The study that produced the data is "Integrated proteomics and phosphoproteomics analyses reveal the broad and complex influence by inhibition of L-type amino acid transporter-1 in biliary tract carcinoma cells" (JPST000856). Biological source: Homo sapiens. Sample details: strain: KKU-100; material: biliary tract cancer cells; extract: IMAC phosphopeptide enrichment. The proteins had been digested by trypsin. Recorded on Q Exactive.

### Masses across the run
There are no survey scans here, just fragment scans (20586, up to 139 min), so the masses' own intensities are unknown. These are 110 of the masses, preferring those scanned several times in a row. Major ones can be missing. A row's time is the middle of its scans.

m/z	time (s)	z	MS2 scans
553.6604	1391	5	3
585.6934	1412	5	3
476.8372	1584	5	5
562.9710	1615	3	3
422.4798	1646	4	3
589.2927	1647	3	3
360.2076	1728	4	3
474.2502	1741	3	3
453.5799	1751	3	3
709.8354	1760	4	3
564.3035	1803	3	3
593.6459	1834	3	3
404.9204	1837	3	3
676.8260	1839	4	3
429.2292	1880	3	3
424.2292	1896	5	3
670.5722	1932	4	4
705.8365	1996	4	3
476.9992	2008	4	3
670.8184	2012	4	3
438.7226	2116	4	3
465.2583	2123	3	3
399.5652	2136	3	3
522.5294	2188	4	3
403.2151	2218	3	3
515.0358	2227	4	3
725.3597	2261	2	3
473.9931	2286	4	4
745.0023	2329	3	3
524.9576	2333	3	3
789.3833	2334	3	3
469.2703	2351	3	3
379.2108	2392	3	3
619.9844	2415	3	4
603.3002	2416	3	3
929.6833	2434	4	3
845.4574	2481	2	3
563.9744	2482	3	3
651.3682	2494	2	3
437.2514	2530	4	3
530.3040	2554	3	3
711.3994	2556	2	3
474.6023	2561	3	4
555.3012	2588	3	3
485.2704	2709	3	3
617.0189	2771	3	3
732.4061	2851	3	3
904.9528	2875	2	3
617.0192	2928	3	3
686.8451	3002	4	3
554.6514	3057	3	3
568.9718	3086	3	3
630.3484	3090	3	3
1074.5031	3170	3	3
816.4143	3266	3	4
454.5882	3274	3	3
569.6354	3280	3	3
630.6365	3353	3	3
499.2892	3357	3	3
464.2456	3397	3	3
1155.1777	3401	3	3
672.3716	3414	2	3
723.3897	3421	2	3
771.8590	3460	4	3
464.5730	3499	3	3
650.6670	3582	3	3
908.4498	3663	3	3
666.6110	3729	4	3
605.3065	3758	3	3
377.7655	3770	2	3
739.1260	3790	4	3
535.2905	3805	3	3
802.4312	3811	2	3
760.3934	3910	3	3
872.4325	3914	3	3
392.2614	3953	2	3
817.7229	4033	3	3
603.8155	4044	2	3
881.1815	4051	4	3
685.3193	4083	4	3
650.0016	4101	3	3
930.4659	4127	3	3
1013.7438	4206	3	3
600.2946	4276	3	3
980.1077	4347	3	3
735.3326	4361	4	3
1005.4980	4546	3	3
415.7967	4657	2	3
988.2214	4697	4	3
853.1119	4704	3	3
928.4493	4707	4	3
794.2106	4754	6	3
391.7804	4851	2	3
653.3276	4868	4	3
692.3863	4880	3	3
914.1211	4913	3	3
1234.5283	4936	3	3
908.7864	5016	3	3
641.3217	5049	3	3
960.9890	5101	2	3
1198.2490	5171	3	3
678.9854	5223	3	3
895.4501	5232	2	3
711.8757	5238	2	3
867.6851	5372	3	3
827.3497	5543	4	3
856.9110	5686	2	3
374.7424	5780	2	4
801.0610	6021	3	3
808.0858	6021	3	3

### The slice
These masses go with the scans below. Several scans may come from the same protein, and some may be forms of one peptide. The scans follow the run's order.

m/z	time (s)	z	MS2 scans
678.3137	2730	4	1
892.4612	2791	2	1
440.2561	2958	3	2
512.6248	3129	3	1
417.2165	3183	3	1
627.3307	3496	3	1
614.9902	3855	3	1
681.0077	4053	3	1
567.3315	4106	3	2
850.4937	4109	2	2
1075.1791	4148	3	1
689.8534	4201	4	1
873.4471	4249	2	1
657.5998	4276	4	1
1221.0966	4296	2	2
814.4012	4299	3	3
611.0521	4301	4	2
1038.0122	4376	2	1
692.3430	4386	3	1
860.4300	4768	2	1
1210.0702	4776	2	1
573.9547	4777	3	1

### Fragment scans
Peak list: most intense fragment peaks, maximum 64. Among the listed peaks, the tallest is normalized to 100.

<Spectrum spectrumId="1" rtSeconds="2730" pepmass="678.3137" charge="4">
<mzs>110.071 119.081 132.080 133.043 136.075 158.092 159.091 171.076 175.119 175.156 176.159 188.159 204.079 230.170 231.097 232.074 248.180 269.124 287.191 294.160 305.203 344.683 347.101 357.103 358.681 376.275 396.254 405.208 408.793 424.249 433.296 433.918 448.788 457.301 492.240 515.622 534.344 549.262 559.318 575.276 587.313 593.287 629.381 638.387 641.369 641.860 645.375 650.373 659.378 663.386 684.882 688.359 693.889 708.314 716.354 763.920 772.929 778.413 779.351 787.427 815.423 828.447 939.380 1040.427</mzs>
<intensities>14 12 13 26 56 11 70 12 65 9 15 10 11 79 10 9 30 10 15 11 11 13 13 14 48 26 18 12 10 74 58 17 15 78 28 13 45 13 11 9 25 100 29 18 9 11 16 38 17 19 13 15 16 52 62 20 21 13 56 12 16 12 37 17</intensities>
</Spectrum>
Peak annotations:
175.119 y1
405.208 y3
492.240 y4
593.287 y5
708.314 y6
779.351 y7
939.380 y8
1040.427 y9
158.092 y1-NH3
575.276 y5-H2O
457.301 b4-H3PO4 2+
650.373 b8-H3PO4 2+
693.889 b9-H3PO4 2+
347.101 C(+57.02)AD internal
778.413 RK(+229.16)S(+79.97)P internal
133.043 imm. C(cam)
159.091 imm. W
230.170 tag ion
First choice: (+229.16)-TRK(+229.16)S(+79.97)PSSDSWTC(+57.02)ADTSTER
Est. probability: 0.70
Alternatives: (+229.16)-T(+79.97)RK(+229.16)SPSSDSWTC(+57.02)ADTSTER, 0.15
The fragments leave the site open.
Source protein: ADP-ribosylation factor GTPase-activating protein 1 (ARFGAP1, Q8N6T3)

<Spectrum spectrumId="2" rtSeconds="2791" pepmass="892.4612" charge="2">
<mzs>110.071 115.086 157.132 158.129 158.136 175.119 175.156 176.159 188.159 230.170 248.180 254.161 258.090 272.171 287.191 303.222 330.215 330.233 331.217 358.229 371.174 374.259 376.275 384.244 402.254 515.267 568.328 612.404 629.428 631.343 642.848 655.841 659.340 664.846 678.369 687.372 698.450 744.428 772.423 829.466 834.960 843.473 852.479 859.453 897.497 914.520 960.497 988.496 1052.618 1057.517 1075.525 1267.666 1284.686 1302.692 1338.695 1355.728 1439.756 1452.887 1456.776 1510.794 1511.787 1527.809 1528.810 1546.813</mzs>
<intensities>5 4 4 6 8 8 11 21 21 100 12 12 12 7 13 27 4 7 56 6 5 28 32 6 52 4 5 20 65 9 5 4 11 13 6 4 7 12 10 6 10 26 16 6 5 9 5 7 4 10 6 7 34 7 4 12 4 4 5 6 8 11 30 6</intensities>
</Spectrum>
Peak annotations:
376.275 y1
629.428 y3
331.217 b1
402.254 b2
659.340 b4
772.423 b5
859.453 b6
988.496 b7
612.404 y3-NH3
698.450 y4-H3PO4
914.520 y6-H3PO4
1284.686 y9-H3PO4
642.848 y9-H3PO4 2+
1355.728 y10-H3PO4
678.369 y10-H3PO4 2+
384.244 b2-H2O
1057.517 b8-H3PO4
655.841 b10-H3PO4 2+
303.222 a1
374.259 a2
631.343 a4
744.428 a5
960.497 a7
843.473 precursor-H3PO4 2+
254.161 PR internal
258.090 PC(+57.02) internal
371.174 PC(+57.02)I internal
230.170 tag ion
First choice: (+229.16)-TAPC(+57.02)ISES(+79.97)PRK(+229.16)
Est. probability: 0.99
Source protein: GAS2-like protein 3 (GAS2L3, Q86XJ1)

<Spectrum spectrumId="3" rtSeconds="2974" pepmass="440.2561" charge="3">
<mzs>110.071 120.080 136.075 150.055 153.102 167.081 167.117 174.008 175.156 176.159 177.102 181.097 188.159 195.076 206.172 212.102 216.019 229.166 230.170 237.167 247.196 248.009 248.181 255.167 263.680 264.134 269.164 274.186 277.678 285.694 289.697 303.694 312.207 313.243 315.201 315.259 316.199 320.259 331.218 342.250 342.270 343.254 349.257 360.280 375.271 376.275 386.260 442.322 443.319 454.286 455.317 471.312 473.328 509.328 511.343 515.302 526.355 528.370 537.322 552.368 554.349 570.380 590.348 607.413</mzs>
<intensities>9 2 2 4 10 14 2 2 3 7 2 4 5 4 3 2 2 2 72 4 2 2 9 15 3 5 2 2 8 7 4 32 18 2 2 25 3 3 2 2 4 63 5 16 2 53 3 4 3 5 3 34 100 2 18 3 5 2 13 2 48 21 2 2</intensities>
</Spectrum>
Peak annotations:
376.275 y1
473.328 y2
237.167 y2 2+
570.380 y3
285.694 y3 2+
343.254 b1
471.312 b2
455.317 y2-H2O
552.368 y3-H2O
454.286 b2-NH3
554.349 b3-H3PO4
315.259 a1
443.319 a2
230.170 tag ion
First choice: (+229.16)-IQT(+79.97)PPPK(+229.16)
Est. probability: 0.99
Source protein: Protein PRRC2A (PRRC2A, P48634)

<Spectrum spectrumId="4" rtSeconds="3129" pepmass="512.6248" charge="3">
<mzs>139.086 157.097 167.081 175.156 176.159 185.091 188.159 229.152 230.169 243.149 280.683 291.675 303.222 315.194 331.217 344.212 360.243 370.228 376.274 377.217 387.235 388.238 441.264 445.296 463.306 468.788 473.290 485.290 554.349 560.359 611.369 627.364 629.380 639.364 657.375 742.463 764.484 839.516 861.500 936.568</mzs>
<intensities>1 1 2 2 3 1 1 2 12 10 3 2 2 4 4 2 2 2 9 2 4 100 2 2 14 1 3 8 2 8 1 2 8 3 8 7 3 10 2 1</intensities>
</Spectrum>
Peak annotations:
331.217 b1
388.238 b2
485.290 b3
370.228 b2-H2O
303.222 a1
360.243 a2
157.097 PS-CO internal
167.081 PS-H2O internal
185.091 PS internal
230.169 tag ion
First choice: (+229.16)-TGPPPREGPSRR
Est. probability: 0.90
Source protein: Protein PRRC2A (PRRC2A, P48634)

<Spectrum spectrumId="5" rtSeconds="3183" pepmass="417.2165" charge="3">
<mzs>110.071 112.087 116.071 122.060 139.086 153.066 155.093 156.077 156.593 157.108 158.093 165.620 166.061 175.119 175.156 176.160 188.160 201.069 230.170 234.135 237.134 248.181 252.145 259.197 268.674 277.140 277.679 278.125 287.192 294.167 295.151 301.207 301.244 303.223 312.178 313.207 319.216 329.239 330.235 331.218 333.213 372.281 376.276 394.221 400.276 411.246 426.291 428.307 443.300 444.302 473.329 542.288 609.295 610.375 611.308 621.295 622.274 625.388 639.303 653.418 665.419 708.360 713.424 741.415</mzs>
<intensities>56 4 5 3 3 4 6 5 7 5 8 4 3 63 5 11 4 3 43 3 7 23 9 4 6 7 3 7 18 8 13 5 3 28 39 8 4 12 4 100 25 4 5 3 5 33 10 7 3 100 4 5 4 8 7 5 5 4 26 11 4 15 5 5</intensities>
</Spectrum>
Peak annotations:
175.119 y1
312.178 y2
156.593 y2 2+
411.246 y3
542.288 y4
331.218 b1
444.302 b2
708.360 b4
157.108 y1-H2O
158.093 y1-NH3
294.167 y2-H2O
295.151 y2-NH3
394.221 y3-NH3
611.308 y5-H3PO4
426.291 b2-H2O
610.375 b4-H3PO4
741.415 b5-H3PO4
303.223 a1
237.134 VH internal
110.071 imm. H
112.087 imm. R-NH3
230.170 tag ion
First choice: (+229.16)-TLPS(+79.97)MVHR
Est. probability: 0.99
Source protein: ADP-ribosylation factor GTPase-activating protein 1 (ARFGAP1, Q8N6T3)

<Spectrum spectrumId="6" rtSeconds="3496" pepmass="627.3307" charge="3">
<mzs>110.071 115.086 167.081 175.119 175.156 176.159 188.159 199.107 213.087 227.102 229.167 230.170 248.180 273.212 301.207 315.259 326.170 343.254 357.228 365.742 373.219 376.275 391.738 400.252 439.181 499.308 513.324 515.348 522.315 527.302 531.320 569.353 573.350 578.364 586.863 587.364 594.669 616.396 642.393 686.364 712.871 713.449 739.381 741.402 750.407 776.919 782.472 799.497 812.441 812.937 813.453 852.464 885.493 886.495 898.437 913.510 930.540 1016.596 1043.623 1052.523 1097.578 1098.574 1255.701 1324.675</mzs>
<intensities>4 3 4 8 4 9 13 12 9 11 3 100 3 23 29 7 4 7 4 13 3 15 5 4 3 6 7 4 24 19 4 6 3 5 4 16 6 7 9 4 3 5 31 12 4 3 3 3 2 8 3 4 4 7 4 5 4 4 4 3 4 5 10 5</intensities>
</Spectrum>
Peak annotations:
376.275 y1
365.742 y4 2+
301.207 b1
527.302 b3
739.381 b5
852.464 b6
515.348 y2-NH3
616.396 y3-NH3
713.449 y4-NH3
357.228 y4-NH3 2+
799.497 y5-H3PO4
400.252 y5-H3PO4 2+
930.540 y6-H3PO4
1043.623 y7-H3PO4
522.315 y7-H3PO4 2+
1255.701 y9-H3PO4
741.402 y11-H3PO4 2+
1052.523 b8-H3PO4
273.212 a1
499.308 a3
594.669 precursor-H3PO4 3+
199.107 PT internal
213.087 PD internal
227.102 PE internal
326.170 PDL internal
439.181 PEPD internal
230.170 tag ion
First choice: (+229.16)-APEPDLMS(+79.97)PTRK(+229.16)
Est. probability: 0.99
Source protein: Dedicator of cytokinesis protein 5 (DOCK5, Q9H7D0)

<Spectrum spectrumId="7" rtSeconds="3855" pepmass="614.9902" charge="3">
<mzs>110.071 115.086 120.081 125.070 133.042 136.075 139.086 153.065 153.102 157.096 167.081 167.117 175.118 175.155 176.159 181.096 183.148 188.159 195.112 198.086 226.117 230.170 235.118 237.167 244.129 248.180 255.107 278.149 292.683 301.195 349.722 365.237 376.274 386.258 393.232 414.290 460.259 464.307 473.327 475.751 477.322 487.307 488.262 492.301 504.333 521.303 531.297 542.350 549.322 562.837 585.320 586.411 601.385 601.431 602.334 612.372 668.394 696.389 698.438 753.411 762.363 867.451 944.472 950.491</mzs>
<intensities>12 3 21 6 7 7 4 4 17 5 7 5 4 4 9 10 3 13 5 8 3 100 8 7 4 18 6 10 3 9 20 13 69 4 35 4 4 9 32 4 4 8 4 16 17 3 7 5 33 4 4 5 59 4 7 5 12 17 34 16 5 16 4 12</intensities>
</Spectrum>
Peak annotations:
376.274 y1
504.333 y2
601.385 y3
301.195 y3 2+
698.438 y4
349.722 y4 2+
393.232 b1
492.301 b2
549.322 b3
696.389 b4
753.411 b5
867.451 b6
487.307 y2-NH3
292.683 y3-NH3 2+
950.491 b7-H3PO4
365.237 a1
464.307 a2
668.394 a4
157.096 VG internal
167.117 PP-CO internal
195.112 PP internal
226.117 PQ internal
120.081 imm. F
136.075 imm. Y
230.170 tag ion
First choice: (+229.16)-YVGFGNT(+79.97)PPPQK(+229.16)
Est. probability: 0.99
Source protein: ADP-ribosylation factor GTPase-activating protein 1 (ARFGAP1, Q8N6T3)

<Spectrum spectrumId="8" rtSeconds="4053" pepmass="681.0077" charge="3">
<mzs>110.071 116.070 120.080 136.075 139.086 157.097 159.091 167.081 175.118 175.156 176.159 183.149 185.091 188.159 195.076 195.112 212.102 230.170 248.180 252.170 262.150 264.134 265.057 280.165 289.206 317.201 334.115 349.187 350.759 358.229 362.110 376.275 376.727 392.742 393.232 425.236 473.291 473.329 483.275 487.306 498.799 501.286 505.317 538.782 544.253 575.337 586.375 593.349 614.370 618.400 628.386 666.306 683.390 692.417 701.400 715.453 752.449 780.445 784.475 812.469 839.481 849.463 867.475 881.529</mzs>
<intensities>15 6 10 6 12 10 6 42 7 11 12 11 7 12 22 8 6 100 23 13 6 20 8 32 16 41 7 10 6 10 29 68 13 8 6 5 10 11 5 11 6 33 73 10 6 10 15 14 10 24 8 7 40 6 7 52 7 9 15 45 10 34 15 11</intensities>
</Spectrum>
Peak annotations:
376.275 y1
505.317 y2
618.400 y3
715.453 y4
358.229 y4 2+
538.782 y7 2+
317.201 b1
501.286 b3
614.370 b4
701.400 b5
487.306 y2-H2O
784.475 y5-H3PO4
392.742 y5-H3PO4 2+
881.529 y6-H3PO4
483.275 b3-H2O
683.390 b5-H2O
780.445 b6-H2O
867.475 b7-H3PO4
289.206 a1
473.291 a3
586.375 a4
157.097 PS-CO internal
167.081 PS-H2O internal
185.091 PS internal
195.112 PP internal
265.057 PS(+79.97) internal
362.110 PS(+79.97)P internal
230.170 tag ion
First choice: (+229.16)-SPSLSPS(+79.97)PPS(+79.97)PLEK(+229.16)
Est. probability: 0.60
Alternatives: (+229.16)-SPSLS(+79.97)PSPPS(+79.97)PLEK(+229.16), 0.40
The fragments leave the site open.
Source protein: Microtubule-associated protein 1B (MAP1B, P46821)

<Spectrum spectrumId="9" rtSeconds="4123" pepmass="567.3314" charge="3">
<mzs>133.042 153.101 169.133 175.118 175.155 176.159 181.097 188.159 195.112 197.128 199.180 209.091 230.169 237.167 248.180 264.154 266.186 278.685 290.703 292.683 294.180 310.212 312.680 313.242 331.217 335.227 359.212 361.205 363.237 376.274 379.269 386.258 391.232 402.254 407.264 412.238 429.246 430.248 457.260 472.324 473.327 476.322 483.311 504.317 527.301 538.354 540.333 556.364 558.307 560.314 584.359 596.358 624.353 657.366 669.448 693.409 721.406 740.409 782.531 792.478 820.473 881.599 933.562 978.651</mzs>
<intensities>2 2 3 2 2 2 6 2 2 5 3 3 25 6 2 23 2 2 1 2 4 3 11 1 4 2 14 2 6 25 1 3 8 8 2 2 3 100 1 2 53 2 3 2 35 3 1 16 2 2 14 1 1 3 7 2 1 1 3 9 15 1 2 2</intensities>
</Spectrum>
Peak annotations:
376.274 y1
473.327 y2
237.167 y2 2+
359.212 b1
430.248 b2
527.301 b3
624.353 b4
721.406 b5
820.473 b6
933.562 b7
556.364 y3-H3PO4
278.685 y3-H3PO4 2+
669.448 y4-H3PO4
335.227 y4-H3PO4 2+
782.531 y5-H3PO4
881.599 y6-H3PO4
978.651 y7-H3PO4
538.354 y8-H3PO4 2+
412.238 b2-H2O
331.217 a1
402.254 a2
596.358 a4
693.409 a5
792.478 a6
169.133 PV-CO internal
195.112 PP internal
197.128 PV internal
294.180 PPV internal
310.212 PVL internal
391.232 PPPV internal
407.264 PPVL internal
504.317 PPPVL internal
230.169 tag ion
First choice: (+229.16)-EAPPPVLLT(+79.97)PK(+229.16)
Est. probability: 0.99
Source protein: Protein PRRC2A (PRRC2A, P48634)

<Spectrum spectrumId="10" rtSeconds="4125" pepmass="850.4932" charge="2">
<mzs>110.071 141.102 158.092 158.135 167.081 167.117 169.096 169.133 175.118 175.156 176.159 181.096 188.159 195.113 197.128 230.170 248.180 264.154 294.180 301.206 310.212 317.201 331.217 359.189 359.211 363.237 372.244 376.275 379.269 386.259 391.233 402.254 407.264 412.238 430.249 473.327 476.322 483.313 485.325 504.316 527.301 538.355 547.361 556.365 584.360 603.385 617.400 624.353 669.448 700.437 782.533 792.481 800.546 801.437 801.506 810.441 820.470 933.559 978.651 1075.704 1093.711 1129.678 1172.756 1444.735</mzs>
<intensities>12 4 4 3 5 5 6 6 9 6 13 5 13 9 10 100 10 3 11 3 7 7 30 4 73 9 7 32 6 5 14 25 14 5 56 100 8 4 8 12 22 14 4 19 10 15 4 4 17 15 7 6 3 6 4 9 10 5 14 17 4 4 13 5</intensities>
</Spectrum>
The same neutral mass as scan 9, at another charge and at about the same time. Shared peaks include that scan's b1, b2, b3, b4, b6, b7, y1 and y2.
Peak annotations:
376.275 y1
473.327 y2
359.211 b1
430.249 b2
527.301 b3
624.353 b4
820.470 b6
933.559 b7
556.365 y3-H3PO4
669.448 y4-H3PO4
782.533 y5-H3PO4
978.651 y7-H3PO4
1075.704 y8-H3PO4
538.355 y8-H3PO4 2+
1172.756 y9-H3PO4
412.238 b2-H2O
1129.678 b9-H3PO4
331.217 a1
402.254 a2
792.481 a6
801.506 precursor-H3PO4 2+
141.102 AP-CO internal
167.117 PP-CO internal
169.096 AP internal
169.133 PV-CO internal
195.113 PP internal
197.128 PV internal
294.180 PPV internal
310.212 PVL internal
391.233 PPPV internal
407.264 PPVL internal
504.316 PPPVL internal
617.400 PPPVLL internal
230.170 tag ion
First choice: (+229.16)-EAPPPVLLT(+79.97)PK(+229.16)
Est. probability: 0.99
Source protein: Protein PRRC2A (PRRC2A, P48634)

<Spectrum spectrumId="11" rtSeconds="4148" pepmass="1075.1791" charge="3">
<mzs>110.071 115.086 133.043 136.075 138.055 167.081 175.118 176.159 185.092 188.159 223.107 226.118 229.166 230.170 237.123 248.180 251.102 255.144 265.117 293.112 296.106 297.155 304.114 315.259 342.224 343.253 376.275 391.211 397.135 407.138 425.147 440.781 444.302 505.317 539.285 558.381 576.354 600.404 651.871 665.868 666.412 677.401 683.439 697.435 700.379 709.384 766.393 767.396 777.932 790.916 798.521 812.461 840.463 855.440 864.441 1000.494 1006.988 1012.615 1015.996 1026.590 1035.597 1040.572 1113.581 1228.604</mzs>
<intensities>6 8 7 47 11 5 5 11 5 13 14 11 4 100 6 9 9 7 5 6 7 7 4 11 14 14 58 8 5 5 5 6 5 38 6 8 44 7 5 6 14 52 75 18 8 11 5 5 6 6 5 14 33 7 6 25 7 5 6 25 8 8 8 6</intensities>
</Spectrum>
Peak annotations:
376.275 y1
505.317 y2
576.354 y3
677.401 y4
840.463 y5
1000.494 y6
1113.581 y7
1228.604 y8
343.253 b1
444.302 b2
600.404 b3
391.211 b4 2+
539.285 b7 2+
683.439 b4-H3PO4
342.224 b4-H3PO4 2+
665.868 b10-H3PO4 2+
709.384 b11-H3PO4 2+
790.916 b12-H3PO4 2+
855.440 b13-H3PO4 2+
1006.988 b16-H3PO4 2+
315.259 a1
223.107 YS-CO internal
226.118 PQ internal
237.123 TY-CO internal
251.102 YS internal
265.117 TY internal
293.112 YE internal
297.155 PQA internal
304.114 TSD internal
407.138 C(+57.02)YT-H2O internal
425.147 C(+57.02)YT internal
133.043 imm. C(cam)
136.075 imm. Y
230.170 tag ion
First choice: (+229.16)-ITRT(+79.97)PQASTYSYETSDLC(+57.02)YTAEK(+229.16)
Est. probability: 0.99
Source protein: Microtubule-associated protein 1B (MAP1B, P46821)

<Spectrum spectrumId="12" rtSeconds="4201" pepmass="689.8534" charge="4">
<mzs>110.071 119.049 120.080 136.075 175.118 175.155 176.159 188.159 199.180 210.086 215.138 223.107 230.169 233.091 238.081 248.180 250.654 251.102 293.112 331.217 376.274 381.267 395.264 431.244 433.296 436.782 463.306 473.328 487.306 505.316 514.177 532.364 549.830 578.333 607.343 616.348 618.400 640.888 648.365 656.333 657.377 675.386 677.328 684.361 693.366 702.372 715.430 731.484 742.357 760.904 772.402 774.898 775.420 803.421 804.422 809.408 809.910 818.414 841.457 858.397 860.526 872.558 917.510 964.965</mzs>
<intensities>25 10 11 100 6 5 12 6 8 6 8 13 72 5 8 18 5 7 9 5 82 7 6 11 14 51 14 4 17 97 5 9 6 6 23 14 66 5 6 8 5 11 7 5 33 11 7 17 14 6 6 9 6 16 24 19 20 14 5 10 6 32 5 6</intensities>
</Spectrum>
Peak annotations:
376.274 y1
505.316 y2
618.400 y3
731.484 y4
860.526 y5
331.217 b1
395.264 b3 2+
656.333 b7 2+
742.357 b9 2+
487.306 y2-H2O
872.558 b4-H3PO4
436.782 b4-H3PO4 2+
549.830 b6-H3PO4 2+
607.343 b7-H3PO4 2+
693.366 b9-H3PO4 2+
774.898 b10-H3PO4 2+
818.414 b11-H3PO4 2+
858.397 b11-H2O 2+
223.107 YS-CO internal
233.091 YS-H2O internal
251.102 YS internal
293.112 YE internal
514.177 PEDGD internal
136.075 imm. Y
230.169 tag ion
First choice: (+229.16)-TTK(+229.16)T(+79.97)PEDGDYSYEIIEK(+229.16)
Est. probability: 0.98
Source protein: Microtubule-associated protein 1B (MAP1B, P46821)

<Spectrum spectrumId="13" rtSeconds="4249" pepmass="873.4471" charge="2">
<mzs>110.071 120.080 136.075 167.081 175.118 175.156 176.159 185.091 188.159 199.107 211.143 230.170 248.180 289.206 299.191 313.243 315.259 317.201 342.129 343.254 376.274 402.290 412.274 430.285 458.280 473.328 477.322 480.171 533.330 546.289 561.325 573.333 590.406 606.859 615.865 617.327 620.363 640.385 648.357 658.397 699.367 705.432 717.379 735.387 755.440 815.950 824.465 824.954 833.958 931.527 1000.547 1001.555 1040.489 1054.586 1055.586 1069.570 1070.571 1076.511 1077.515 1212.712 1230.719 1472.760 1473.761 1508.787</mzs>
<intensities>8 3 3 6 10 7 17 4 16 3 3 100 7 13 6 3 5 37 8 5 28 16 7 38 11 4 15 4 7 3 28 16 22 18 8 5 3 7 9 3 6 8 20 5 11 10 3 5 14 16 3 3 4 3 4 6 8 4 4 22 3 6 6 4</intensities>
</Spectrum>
Peak annotations:
376.274 y1
477.322 y2
590.406 y3
705.432 y4
931.527 y6
317.201 b1
430.285 b2
561.325 b3
648.357 b4
1000.547 y7-H3PO4
412.274 b2-H2O
717.379 b5-H3PO4
289.206 a1
402.290 a2
533.330 a3
620.363 a4
342.129 PED internal
230.170 tag ion
1001.555 y7-H3PO4 M+1
First choice: (+229.16)-SLMSS(+79.97)PEDLTK(+229.16)
Est. probability: 0.99
Source protein: Microtubule-associated protein 1B (MAP1B, P46821)

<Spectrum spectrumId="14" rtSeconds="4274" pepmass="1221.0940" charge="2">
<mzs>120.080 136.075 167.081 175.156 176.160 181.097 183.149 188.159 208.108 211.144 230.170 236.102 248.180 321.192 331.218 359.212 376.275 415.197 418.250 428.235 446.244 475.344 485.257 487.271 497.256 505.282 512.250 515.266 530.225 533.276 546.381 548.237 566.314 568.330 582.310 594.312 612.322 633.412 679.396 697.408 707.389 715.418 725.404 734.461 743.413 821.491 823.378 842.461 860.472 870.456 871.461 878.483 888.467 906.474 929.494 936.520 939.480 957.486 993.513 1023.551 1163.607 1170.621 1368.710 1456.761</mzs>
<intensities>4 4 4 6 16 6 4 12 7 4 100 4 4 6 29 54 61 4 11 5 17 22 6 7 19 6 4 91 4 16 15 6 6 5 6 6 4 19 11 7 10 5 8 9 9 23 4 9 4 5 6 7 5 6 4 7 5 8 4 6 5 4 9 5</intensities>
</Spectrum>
Peak annotations:
376.275 y1
475.344 y2
546.381 y3
633.412 y4
734.461 y5
821.491 y6
936.520 y7
1023.551 y8
1170.621 y9
1368.710 y11
359.212 b1
446.244 b2
533.276 b3
743.413 b5
906.474 b6
428.235 b2-H2O
515.266 b3-H2O
612.322 b4-H2O
725.404 b5-H2O
888.467 b6-H2O
331.218 a1
418.250 a2
505.282 a3
715.418 a5
878.483 a6
183.149 PL-CO internal
211.144 PL internal
548.237 PTFSD internal
120.080 imm. F
136.075 imm. Y
230.170 tag ion
First choice: (+229.16)-ESSPLYS(+79.97)PTFSDSTSAVK(+229.16)
Est. probability: 0.85
Alternatives: (+229.16)-ESSPLYSPT(+79.97)FSDSTSAVK(+229.16), 0.10
The fragments leave the site open.
Source protein: Microtubule-associated protein 1B (MAP1B, P46821)

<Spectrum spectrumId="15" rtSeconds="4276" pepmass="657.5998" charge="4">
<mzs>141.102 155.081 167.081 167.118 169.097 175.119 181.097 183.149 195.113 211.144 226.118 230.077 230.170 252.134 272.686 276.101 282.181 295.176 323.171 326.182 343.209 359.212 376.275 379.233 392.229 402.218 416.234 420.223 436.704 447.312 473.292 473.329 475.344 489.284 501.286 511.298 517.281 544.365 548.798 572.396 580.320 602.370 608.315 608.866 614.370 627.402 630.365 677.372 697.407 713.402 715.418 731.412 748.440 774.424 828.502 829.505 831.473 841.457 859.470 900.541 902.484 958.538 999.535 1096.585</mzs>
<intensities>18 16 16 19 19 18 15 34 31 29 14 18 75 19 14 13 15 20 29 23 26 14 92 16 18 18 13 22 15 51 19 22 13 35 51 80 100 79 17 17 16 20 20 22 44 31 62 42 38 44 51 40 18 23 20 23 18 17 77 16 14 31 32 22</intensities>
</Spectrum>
Peak annotations:
175.119 y1
343.209 y3
511.298 y5
436.704 y8 2+
359.212 b1
416.234 b2
517.281 b3
630.365 b4
731.412 b5
859.470 b6
958.538 b7
326.182 y3-NH3
580.320 y6-H3PO4
677.372 y7-H3PO4
774.424 y8-H3PO4
902.484 y10-H3PO4
999.535 y11-H3PO4
1096.585 y12-H3PO4
548.798 y12-H3PO4 2+
713.402 b5-H2O
841.457 b6-H2O
489.284 a3
602.370 a4
831.473 a6
226.118 PGA internal
252.134 PPG internal
282.181 PLA internal
323.171 PPGA internal
379.233 PLAP internal
420.223 PPPGA internal
230.170 tag ion
First choice: (+229.16)-EGTLTQVPLAPPPPGAPPS(+79.97)PAPAR
Est. probability: 0.99
Source protein: Protein PRRC2A (PRRC2A, P48634)

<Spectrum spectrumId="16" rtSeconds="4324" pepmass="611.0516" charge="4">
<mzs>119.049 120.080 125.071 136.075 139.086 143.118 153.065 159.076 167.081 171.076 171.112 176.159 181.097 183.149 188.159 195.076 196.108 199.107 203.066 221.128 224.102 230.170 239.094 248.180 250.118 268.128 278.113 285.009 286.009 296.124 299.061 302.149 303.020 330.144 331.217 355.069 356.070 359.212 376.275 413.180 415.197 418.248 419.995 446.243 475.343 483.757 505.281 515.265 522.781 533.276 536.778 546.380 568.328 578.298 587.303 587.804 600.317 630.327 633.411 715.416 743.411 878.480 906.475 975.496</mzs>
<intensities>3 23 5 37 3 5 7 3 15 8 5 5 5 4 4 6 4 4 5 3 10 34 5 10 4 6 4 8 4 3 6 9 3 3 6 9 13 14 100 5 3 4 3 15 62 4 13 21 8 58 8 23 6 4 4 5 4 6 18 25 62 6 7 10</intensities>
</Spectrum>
Same neutral mass as scan 14, at another charge. Recurring here: that scan's b2, b3, b5, b6, y1, y2, y3 and y4.
Peak annotations:
376.275 y1
475.343 y2
546.380 y3
633.411 y4
359.212 b1
446.243 b2
533.276 b3
630.327 b4
743.411 b5
906.475 b6
515.265 b3-H2O
975.496 b7-H3PO4
331.217 a1
418.248 a2
505.281 a3
715.416 a5
878.480 a6
143.118 AV-CO internal
159.076 SA internal
171.112 AV internal
181.097 PT-H2O internal
199.107 PT internal
203.066 SD internal
120.080 imm. F
136.075 imm. Y
230.170 tag ion
First choice: (+229.16)-ESSPLYS(+79.97)PTFSDSTSAVK(+229.16)
Est. probability: 0.95
Source protein: Microtubule-associated protein 1B (MAP1B, P46821)

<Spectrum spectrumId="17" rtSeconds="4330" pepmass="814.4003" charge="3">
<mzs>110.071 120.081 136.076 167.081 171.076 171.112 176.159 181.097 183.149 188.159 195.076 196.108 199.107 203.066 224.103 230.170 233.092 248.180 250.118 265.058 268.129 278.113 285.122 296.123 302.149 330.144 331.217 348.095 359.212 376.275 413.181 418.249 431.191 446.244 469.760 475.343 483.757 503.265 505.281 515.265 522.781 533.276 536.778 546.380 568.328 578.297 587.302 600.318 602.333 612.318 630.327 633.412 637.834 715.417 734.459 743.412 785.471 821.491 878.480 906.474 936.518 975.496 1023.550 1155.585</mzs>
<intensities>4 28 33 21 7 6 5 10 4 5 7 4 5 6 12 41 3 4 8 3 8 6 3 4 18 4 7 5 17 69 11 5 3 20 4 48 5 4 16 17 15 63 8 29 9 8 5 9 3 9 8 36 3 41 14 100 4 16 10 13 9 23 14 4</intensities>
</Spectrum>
The same neutral mass as scan 16, at another charge and at about the same time. Recurring here: scan 16's b3, b4, b5, b6, y1, y2, y3 and y4.
Peak annotations:
376.275 y1
475.343 y2
546.380 y3
633.412 y4
734.459 y5
821.491 y6
936.518 y7
1023.550 y8
359.212 b1
446.244 b2
533.276 b3
630.327 b4
743.412 b5
906.474 b6
515.265 b3-H2O
612.318 b4-H2O
975.496 b7-H3PO4
331.217 a1
418.249 a2
505.281 a3
602.333 a4
715.417 a5
878.480 a6
171.112 AV internal
181.097 PT-H2O internal
199.107 PT internal
203.066 SD internal
265.058 S(+79.97)P internal
120.081 imm. F
136.076 imm. Y
230.170 tag ion
First choice: (+229.16)-ESSPLYS(+79.97)PTFSDSTSAVK(+229.16)
Est. probability: 0.98
Source protein: Microtubule-associated protein 1B (MAP1B, P46821)

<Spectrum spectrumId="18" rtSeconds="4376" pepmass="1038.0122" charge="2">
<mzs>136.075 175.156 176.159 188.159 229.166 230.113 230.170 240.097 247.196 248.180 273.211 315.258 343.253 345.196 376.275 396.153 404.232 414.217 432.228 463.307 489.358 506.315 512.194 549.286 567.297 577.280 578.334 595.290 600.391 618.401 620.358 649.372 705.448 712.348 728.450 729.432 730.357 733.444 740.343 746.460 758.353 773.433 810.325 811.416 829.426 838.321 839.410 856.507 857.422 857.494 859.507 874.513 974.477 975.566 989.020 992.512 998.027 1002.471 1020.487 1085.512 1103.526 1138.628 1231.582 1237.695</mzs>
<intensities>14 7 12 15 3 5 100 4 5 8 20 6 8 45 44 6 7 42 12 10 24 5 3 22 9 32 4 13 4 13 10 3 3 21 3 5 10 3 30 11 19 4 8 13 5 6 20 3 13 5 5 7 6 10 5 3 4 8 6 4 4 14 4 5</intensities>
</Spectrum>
Peak annotations:
376.275 y1
489.358 y2
618.401 y3
746.460 y4
874.513 y5
975.566 y6
1138.628 y7
1237.695 y8
345.196 b1
512.194 b2
838.321 b4
600.391 y3-H2O
728.450 y4-H2O
729.432 y4-NH3
856.507 y5-H2O
857.494 y5-NH3
414.217 b2-H3PO4
577.280 b3-H3PO4
740.343 b4-H3PO4
839.410 b5-H3PO4
1002.471 b6-H3PO4
1103.526 b7-H3PO4
1231.582 b8-H3PO4
810.325 a4
989.020 precursor-H3PO4 2+
230.113 TQ internal
136.075 imm. Y
230.170 tag ion
First choice: (+229.16)-DS(+79.97)YYVYTQQELK(+229.16)
Est. probability: 0.99
Source protein: Dedicator of cytokinesis protein 5 (DOCK5, Q9H7D0)

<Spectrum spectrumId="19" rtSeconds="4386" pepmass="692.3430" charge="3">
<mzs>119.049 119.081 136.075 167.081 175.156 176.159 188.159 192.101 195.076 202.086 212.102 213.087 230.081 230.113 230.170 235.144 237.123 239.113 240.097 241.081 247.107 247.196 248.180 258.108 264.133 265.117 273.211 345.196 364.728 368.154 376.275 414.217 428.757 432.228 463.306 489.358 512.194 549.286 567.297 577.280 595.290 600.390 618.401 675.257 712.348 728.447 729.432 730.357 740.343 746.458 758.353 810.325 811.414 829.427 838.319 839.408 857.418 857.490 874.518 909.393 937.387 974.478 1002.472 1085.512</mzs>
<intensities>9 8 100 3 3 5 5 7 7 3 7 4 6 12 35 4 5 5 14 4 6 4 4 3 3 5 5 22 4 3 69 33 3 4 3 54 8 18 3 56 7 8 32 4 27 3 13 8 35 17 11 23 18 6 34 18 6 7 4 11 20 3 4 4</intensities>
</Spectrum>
The same neutral mass as scan 18, at another charge and at about the same time. The peaks in common include scan 18's b1, b2, b4, y1, y2, y3, y4 and y5.
Peak annotations:
376.275 y1
489.358 y2
618.401 y3
746.458 y4
874.518 y5
345.196 b1
512.194 b2
675.257 b3
838.319 b4
937.387 b5
600.390 y3-H2O
728.447 y4-H2O
729.432 y4-NH3
364.728 y4-H2O 2+
857.490 y5-NH3
428.757 y5-H2O 2+
414.217 b2-H3PO4
577.280 b3-H3PO4
740.343 b4-H3PO4
839.408 b5-H3PO4
1002.472 b6-H3PO4
810.325 a4
909.393 a5
212.102 TQ-H2O internal
230.113 TQ internal
237.123 YT-CO internal
240.097 QE-H2O internal
247.107 YT-H2O internal
258.108 QE internal
265.117 YT internal
136.075 imm. Y
230.170 tag ion
First choice: (+229.16)-DS(+79.97)YYVYTQQELK(+229.16)
Est. probability: 0.99
Source protein: Dedicator of cytokinesis protein 5 (DOCK5, Q9H7D0)

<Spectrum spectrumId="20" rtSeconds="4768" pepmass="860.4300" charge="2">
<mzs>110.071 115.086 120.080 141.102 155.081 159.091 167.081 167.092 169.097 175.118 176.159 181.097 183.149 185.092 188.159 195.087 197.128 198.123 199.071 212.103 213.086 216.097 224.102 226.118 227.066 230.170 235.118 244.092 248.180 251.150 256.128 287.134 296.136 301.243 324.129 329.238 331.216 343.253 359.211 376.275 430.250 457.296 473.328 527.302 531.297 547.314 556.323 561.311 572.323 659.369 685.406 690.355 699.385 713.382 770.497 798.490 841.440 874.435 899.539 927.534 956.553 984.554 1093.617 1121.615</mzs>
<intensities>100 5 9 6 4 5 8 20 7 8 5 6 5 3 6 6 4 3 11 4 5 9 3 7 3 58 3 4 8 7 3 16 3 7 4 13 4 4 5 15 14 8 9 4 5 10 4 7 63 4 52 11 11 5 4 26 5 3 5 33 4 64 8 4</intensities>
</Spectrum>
Peak annotations:
329.238 b1
457.296 b2
572.323 b3
685.406 b4
798.490 b5
927.534 b6
984.554 b7
1121.615 b8
561.311 b8 2+
216.097 y2-H3PO4
287.134 y3-H3PO4
659.369 b10-H2O 2+
301.243 a1
770.497 a5
899.539 a6
956.553 a7
1093.617 a8
167.092 GH-CO internal
195.087 GH internal
244.092 QD internal
251.150 HL internal
324.129 EGH internal
110.071 imm. H
230.170 tag ion
First choice: (+229.16)-VQDLIEGHLTAS(+79.97)Q
Est. probability: 0.65
Alternatives: (+229.16)-VQDLIEGHLT(+79.97)ASQ, 0.30
The fragments leave the site open.
Source protein: Gem-associated protein 6 (GEMIN6, Q8WXD5)

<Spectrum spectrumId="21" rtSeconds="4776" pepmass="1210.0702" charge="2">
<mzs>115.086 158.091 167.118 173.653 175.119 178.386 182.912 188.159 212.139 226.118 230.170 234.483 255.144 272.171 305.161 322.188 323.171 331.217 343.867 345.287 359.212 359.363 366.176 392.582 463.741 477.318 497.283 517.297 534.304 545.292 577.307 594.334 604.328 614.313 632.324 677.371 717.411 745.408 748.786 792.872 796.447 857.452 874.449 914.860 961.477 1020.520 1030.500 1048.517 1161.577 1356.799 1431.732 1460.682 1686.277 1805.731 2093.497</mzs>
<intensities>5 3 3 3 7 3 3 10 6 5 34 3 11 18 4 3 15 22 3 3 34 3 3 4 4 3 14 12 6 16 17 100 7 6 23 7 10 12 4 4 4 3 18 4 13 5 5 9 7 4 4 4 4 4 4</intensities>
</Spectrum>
Peak annotations:
175.119 y1
272.171 y2
497.283 y4
594.334 y5
359.212 b1
545.292 b2
632.324 b3
745.408 b4
874.449 b5
961.477 b6
1048.517 b7
158.091 y1-NH3
255.144 y2-NH3
577.307 y5-NH3
677.371 y6-H3PO4
614.313 b3-H2O
1030.500 b7-H2O
331.217 a1
517.297 a2
604.328 a3
717.411 a4
1020.520 a7
226.118 PQ internal
323.171 PPQ internal
230.170 tag ion
First choice: (+229.16)-EWSLESSPAQNWT(+79.97)PPQPR
Est. probability: 0.98
Source protein: ADP-ribosylation factor GTPase-activating protein 1 (ARFGAP1, Q8N6T3)

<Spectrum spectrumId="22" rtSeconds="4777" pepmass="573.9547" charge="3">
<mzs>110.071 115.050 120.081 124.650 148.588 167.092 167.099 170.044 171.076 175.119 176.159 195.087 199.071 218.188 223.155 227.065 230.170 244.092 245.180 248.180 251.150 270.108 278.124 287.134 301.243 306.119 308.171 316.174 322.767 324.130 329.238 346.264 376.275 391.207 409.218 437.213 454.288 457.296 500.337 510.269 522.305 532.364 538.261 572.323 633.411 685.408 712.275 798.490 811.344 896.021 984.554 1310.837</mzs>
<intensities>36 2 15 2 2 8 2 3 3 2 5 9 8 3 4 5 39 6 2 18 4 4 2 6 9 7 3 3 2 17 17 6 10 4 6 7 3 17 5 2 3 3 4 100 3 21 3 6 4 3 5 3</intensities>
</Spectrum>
Peak annotations:
329.238 b1
457.296 b2
572.323 b3
685.408 b4
798.490 b5
984.554 b7
287.134 y3-H3PO4
301.243 a1
167.092 GH-CO internal
195.087 GH internal
223.155 HL-CO internal
244.092 QD internal
251.150 HL internal
306.119 EGH-H2O internal
308.171 GHL internal
324.130 EGH internal
409.218 GHLT internal
437.213 IEGH internal
110.071 imm. H
230.170 tag ion
First choice: (+229.16)-VQDLIEGHLTAS(+79.97)Q
Est. probability: 0.85
Alternatives: (+229.16)-VQDLIEGHLT(+79.97)ASQ, 0.10
The fragments leave the site open.
Source protein: Gem-associated protein 6 (GEMIN6, Q8WXD5)

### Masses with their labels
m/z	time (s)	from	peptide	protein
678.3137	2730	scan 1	(+229.16)-TRK(+229.16)S(+79.97)PSSDSWTC(+57.02)ADTSTER (site uncertain)	ARFGAP1
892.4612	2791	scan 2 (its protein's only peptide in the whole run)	(+229.16)-TAPC(+57.02)ISES(+79.97)PRK(+229.16)	GAS2L3 (rests on one peptide)
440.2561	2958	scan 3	(+229.16)-IQT(+79.97)PPPK(+229.16)	PRRC2A
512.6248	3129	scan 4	(+229.16)-TGPPPREGPSRR	PRRC2A
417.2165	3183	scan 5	(+229.16)-TLPS(+79.97)MVHR	ARFGAP1
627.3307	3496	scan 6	(+229.16)-APEPDLMS(+79.97)PTRK(+229.16)	DOCK5
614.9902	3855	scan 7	(+229.16)-YVGFGNT(+79.97)PPPQK(+229.16)	ARFGAP1
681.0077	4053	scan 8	(+229.16)-SPSLSPS(+79.97)PPS(+79.97)PLEK(+229.16) (site uncertain)	MAP1B
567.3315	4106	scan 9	(+229.16)-EAPPPVLLT(+79.97)PK(+229.16)	PRRC2A
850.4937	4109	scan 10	(+229.16)-EAPPPVLLT(+79.97)PK(+229.16)	PRRC2A
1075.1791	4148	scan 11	(+229.16)-ITRT(+79.97)PQASTYSYETSDLC(+57.02)YTAEK(+229.16)	MAP1B
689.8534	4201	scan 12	(+229.16)-TTK(+229.16)T(+79.97)PEDGDYSYEIIEK(+229.16)	MAP1B
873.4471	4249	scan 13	(+229.16)-SLMSS(+79.97)PEDLTK(+229.16)	MAP1B
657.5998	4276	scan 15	(+229.16)-EGTLTQVPLAPPPPGAPPS(+79.97)PAPAR	PRRC2A
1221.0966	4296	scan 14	(+229.16)-ESSPLYS(+79.97)PTFSDSTSAVK(+229.16) (site uncertain)	MAP1B
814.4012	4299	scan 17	(+229.16)-ESSPLYS(+79.97)PTFSDSTSAVK(+229.16)	MAP1B
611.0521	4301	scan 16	(+229.16)-ESSPLYS(+79.97)PTFSDSTSAVK(+229.16)	MAP1B
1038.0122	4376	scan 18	(+229.16)-DS(+79.97)YYVYTQQELK(+229.16)	DOCK5
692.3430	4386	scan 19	(+229.16)-DS(+79.97)YYVYTQQELK(+229.16)	DOCK5
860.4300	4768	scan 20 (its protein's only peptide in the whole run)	(+229.16)-VQDLIEGHLTAS(+79.97)Q (site uncertain)	GEMIN6 (rests on one peptide)
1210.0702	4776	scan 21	(+229.16)-EWSLESSPAQNWT(+79.97)PPQPR	ARFGAP1
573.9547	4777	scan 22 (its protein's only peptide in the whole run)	(+229.16)-VQDLIEGHLTAS(+79.97)Q (site uncertain)	GEMIN6 (rests on one peptide)

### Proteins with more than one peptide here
- Scans 1, 5, 7 and 21: 4 peptides of ADP-ribosylation factor GTPase-activating protein 1 (ARFGAP1, Q8N6T3). These scans cover residues 123-148, 183-194 and 340-358 of its 406 residues.
- Scans 3, 4, 9, 10 and 15: 4 peptides of Protein PRRC2A (PRRC2A, P48634). These scans cover residues 876-882, 1129-1152, 1339-1349 and 2128-2139 of its 2157 residues.
- Scans 6, 18 and 19: 2 peptides of Dedicator of cytokinesis protein 5 (DOCK5, Q9H7D0). These scans cover residues 1286-1297 and 1749-1760 of its 1870 residues.
- Scans 8, 11, 12, 13, 14, 16 and 17: 5 peptides of Microtubule-associated protein 1B (MAP1B, P46821). These scans cover residues 828-838, 1256-1269, 1791-1808, 1929-1945 and 2048-2070 of its 2468 residues.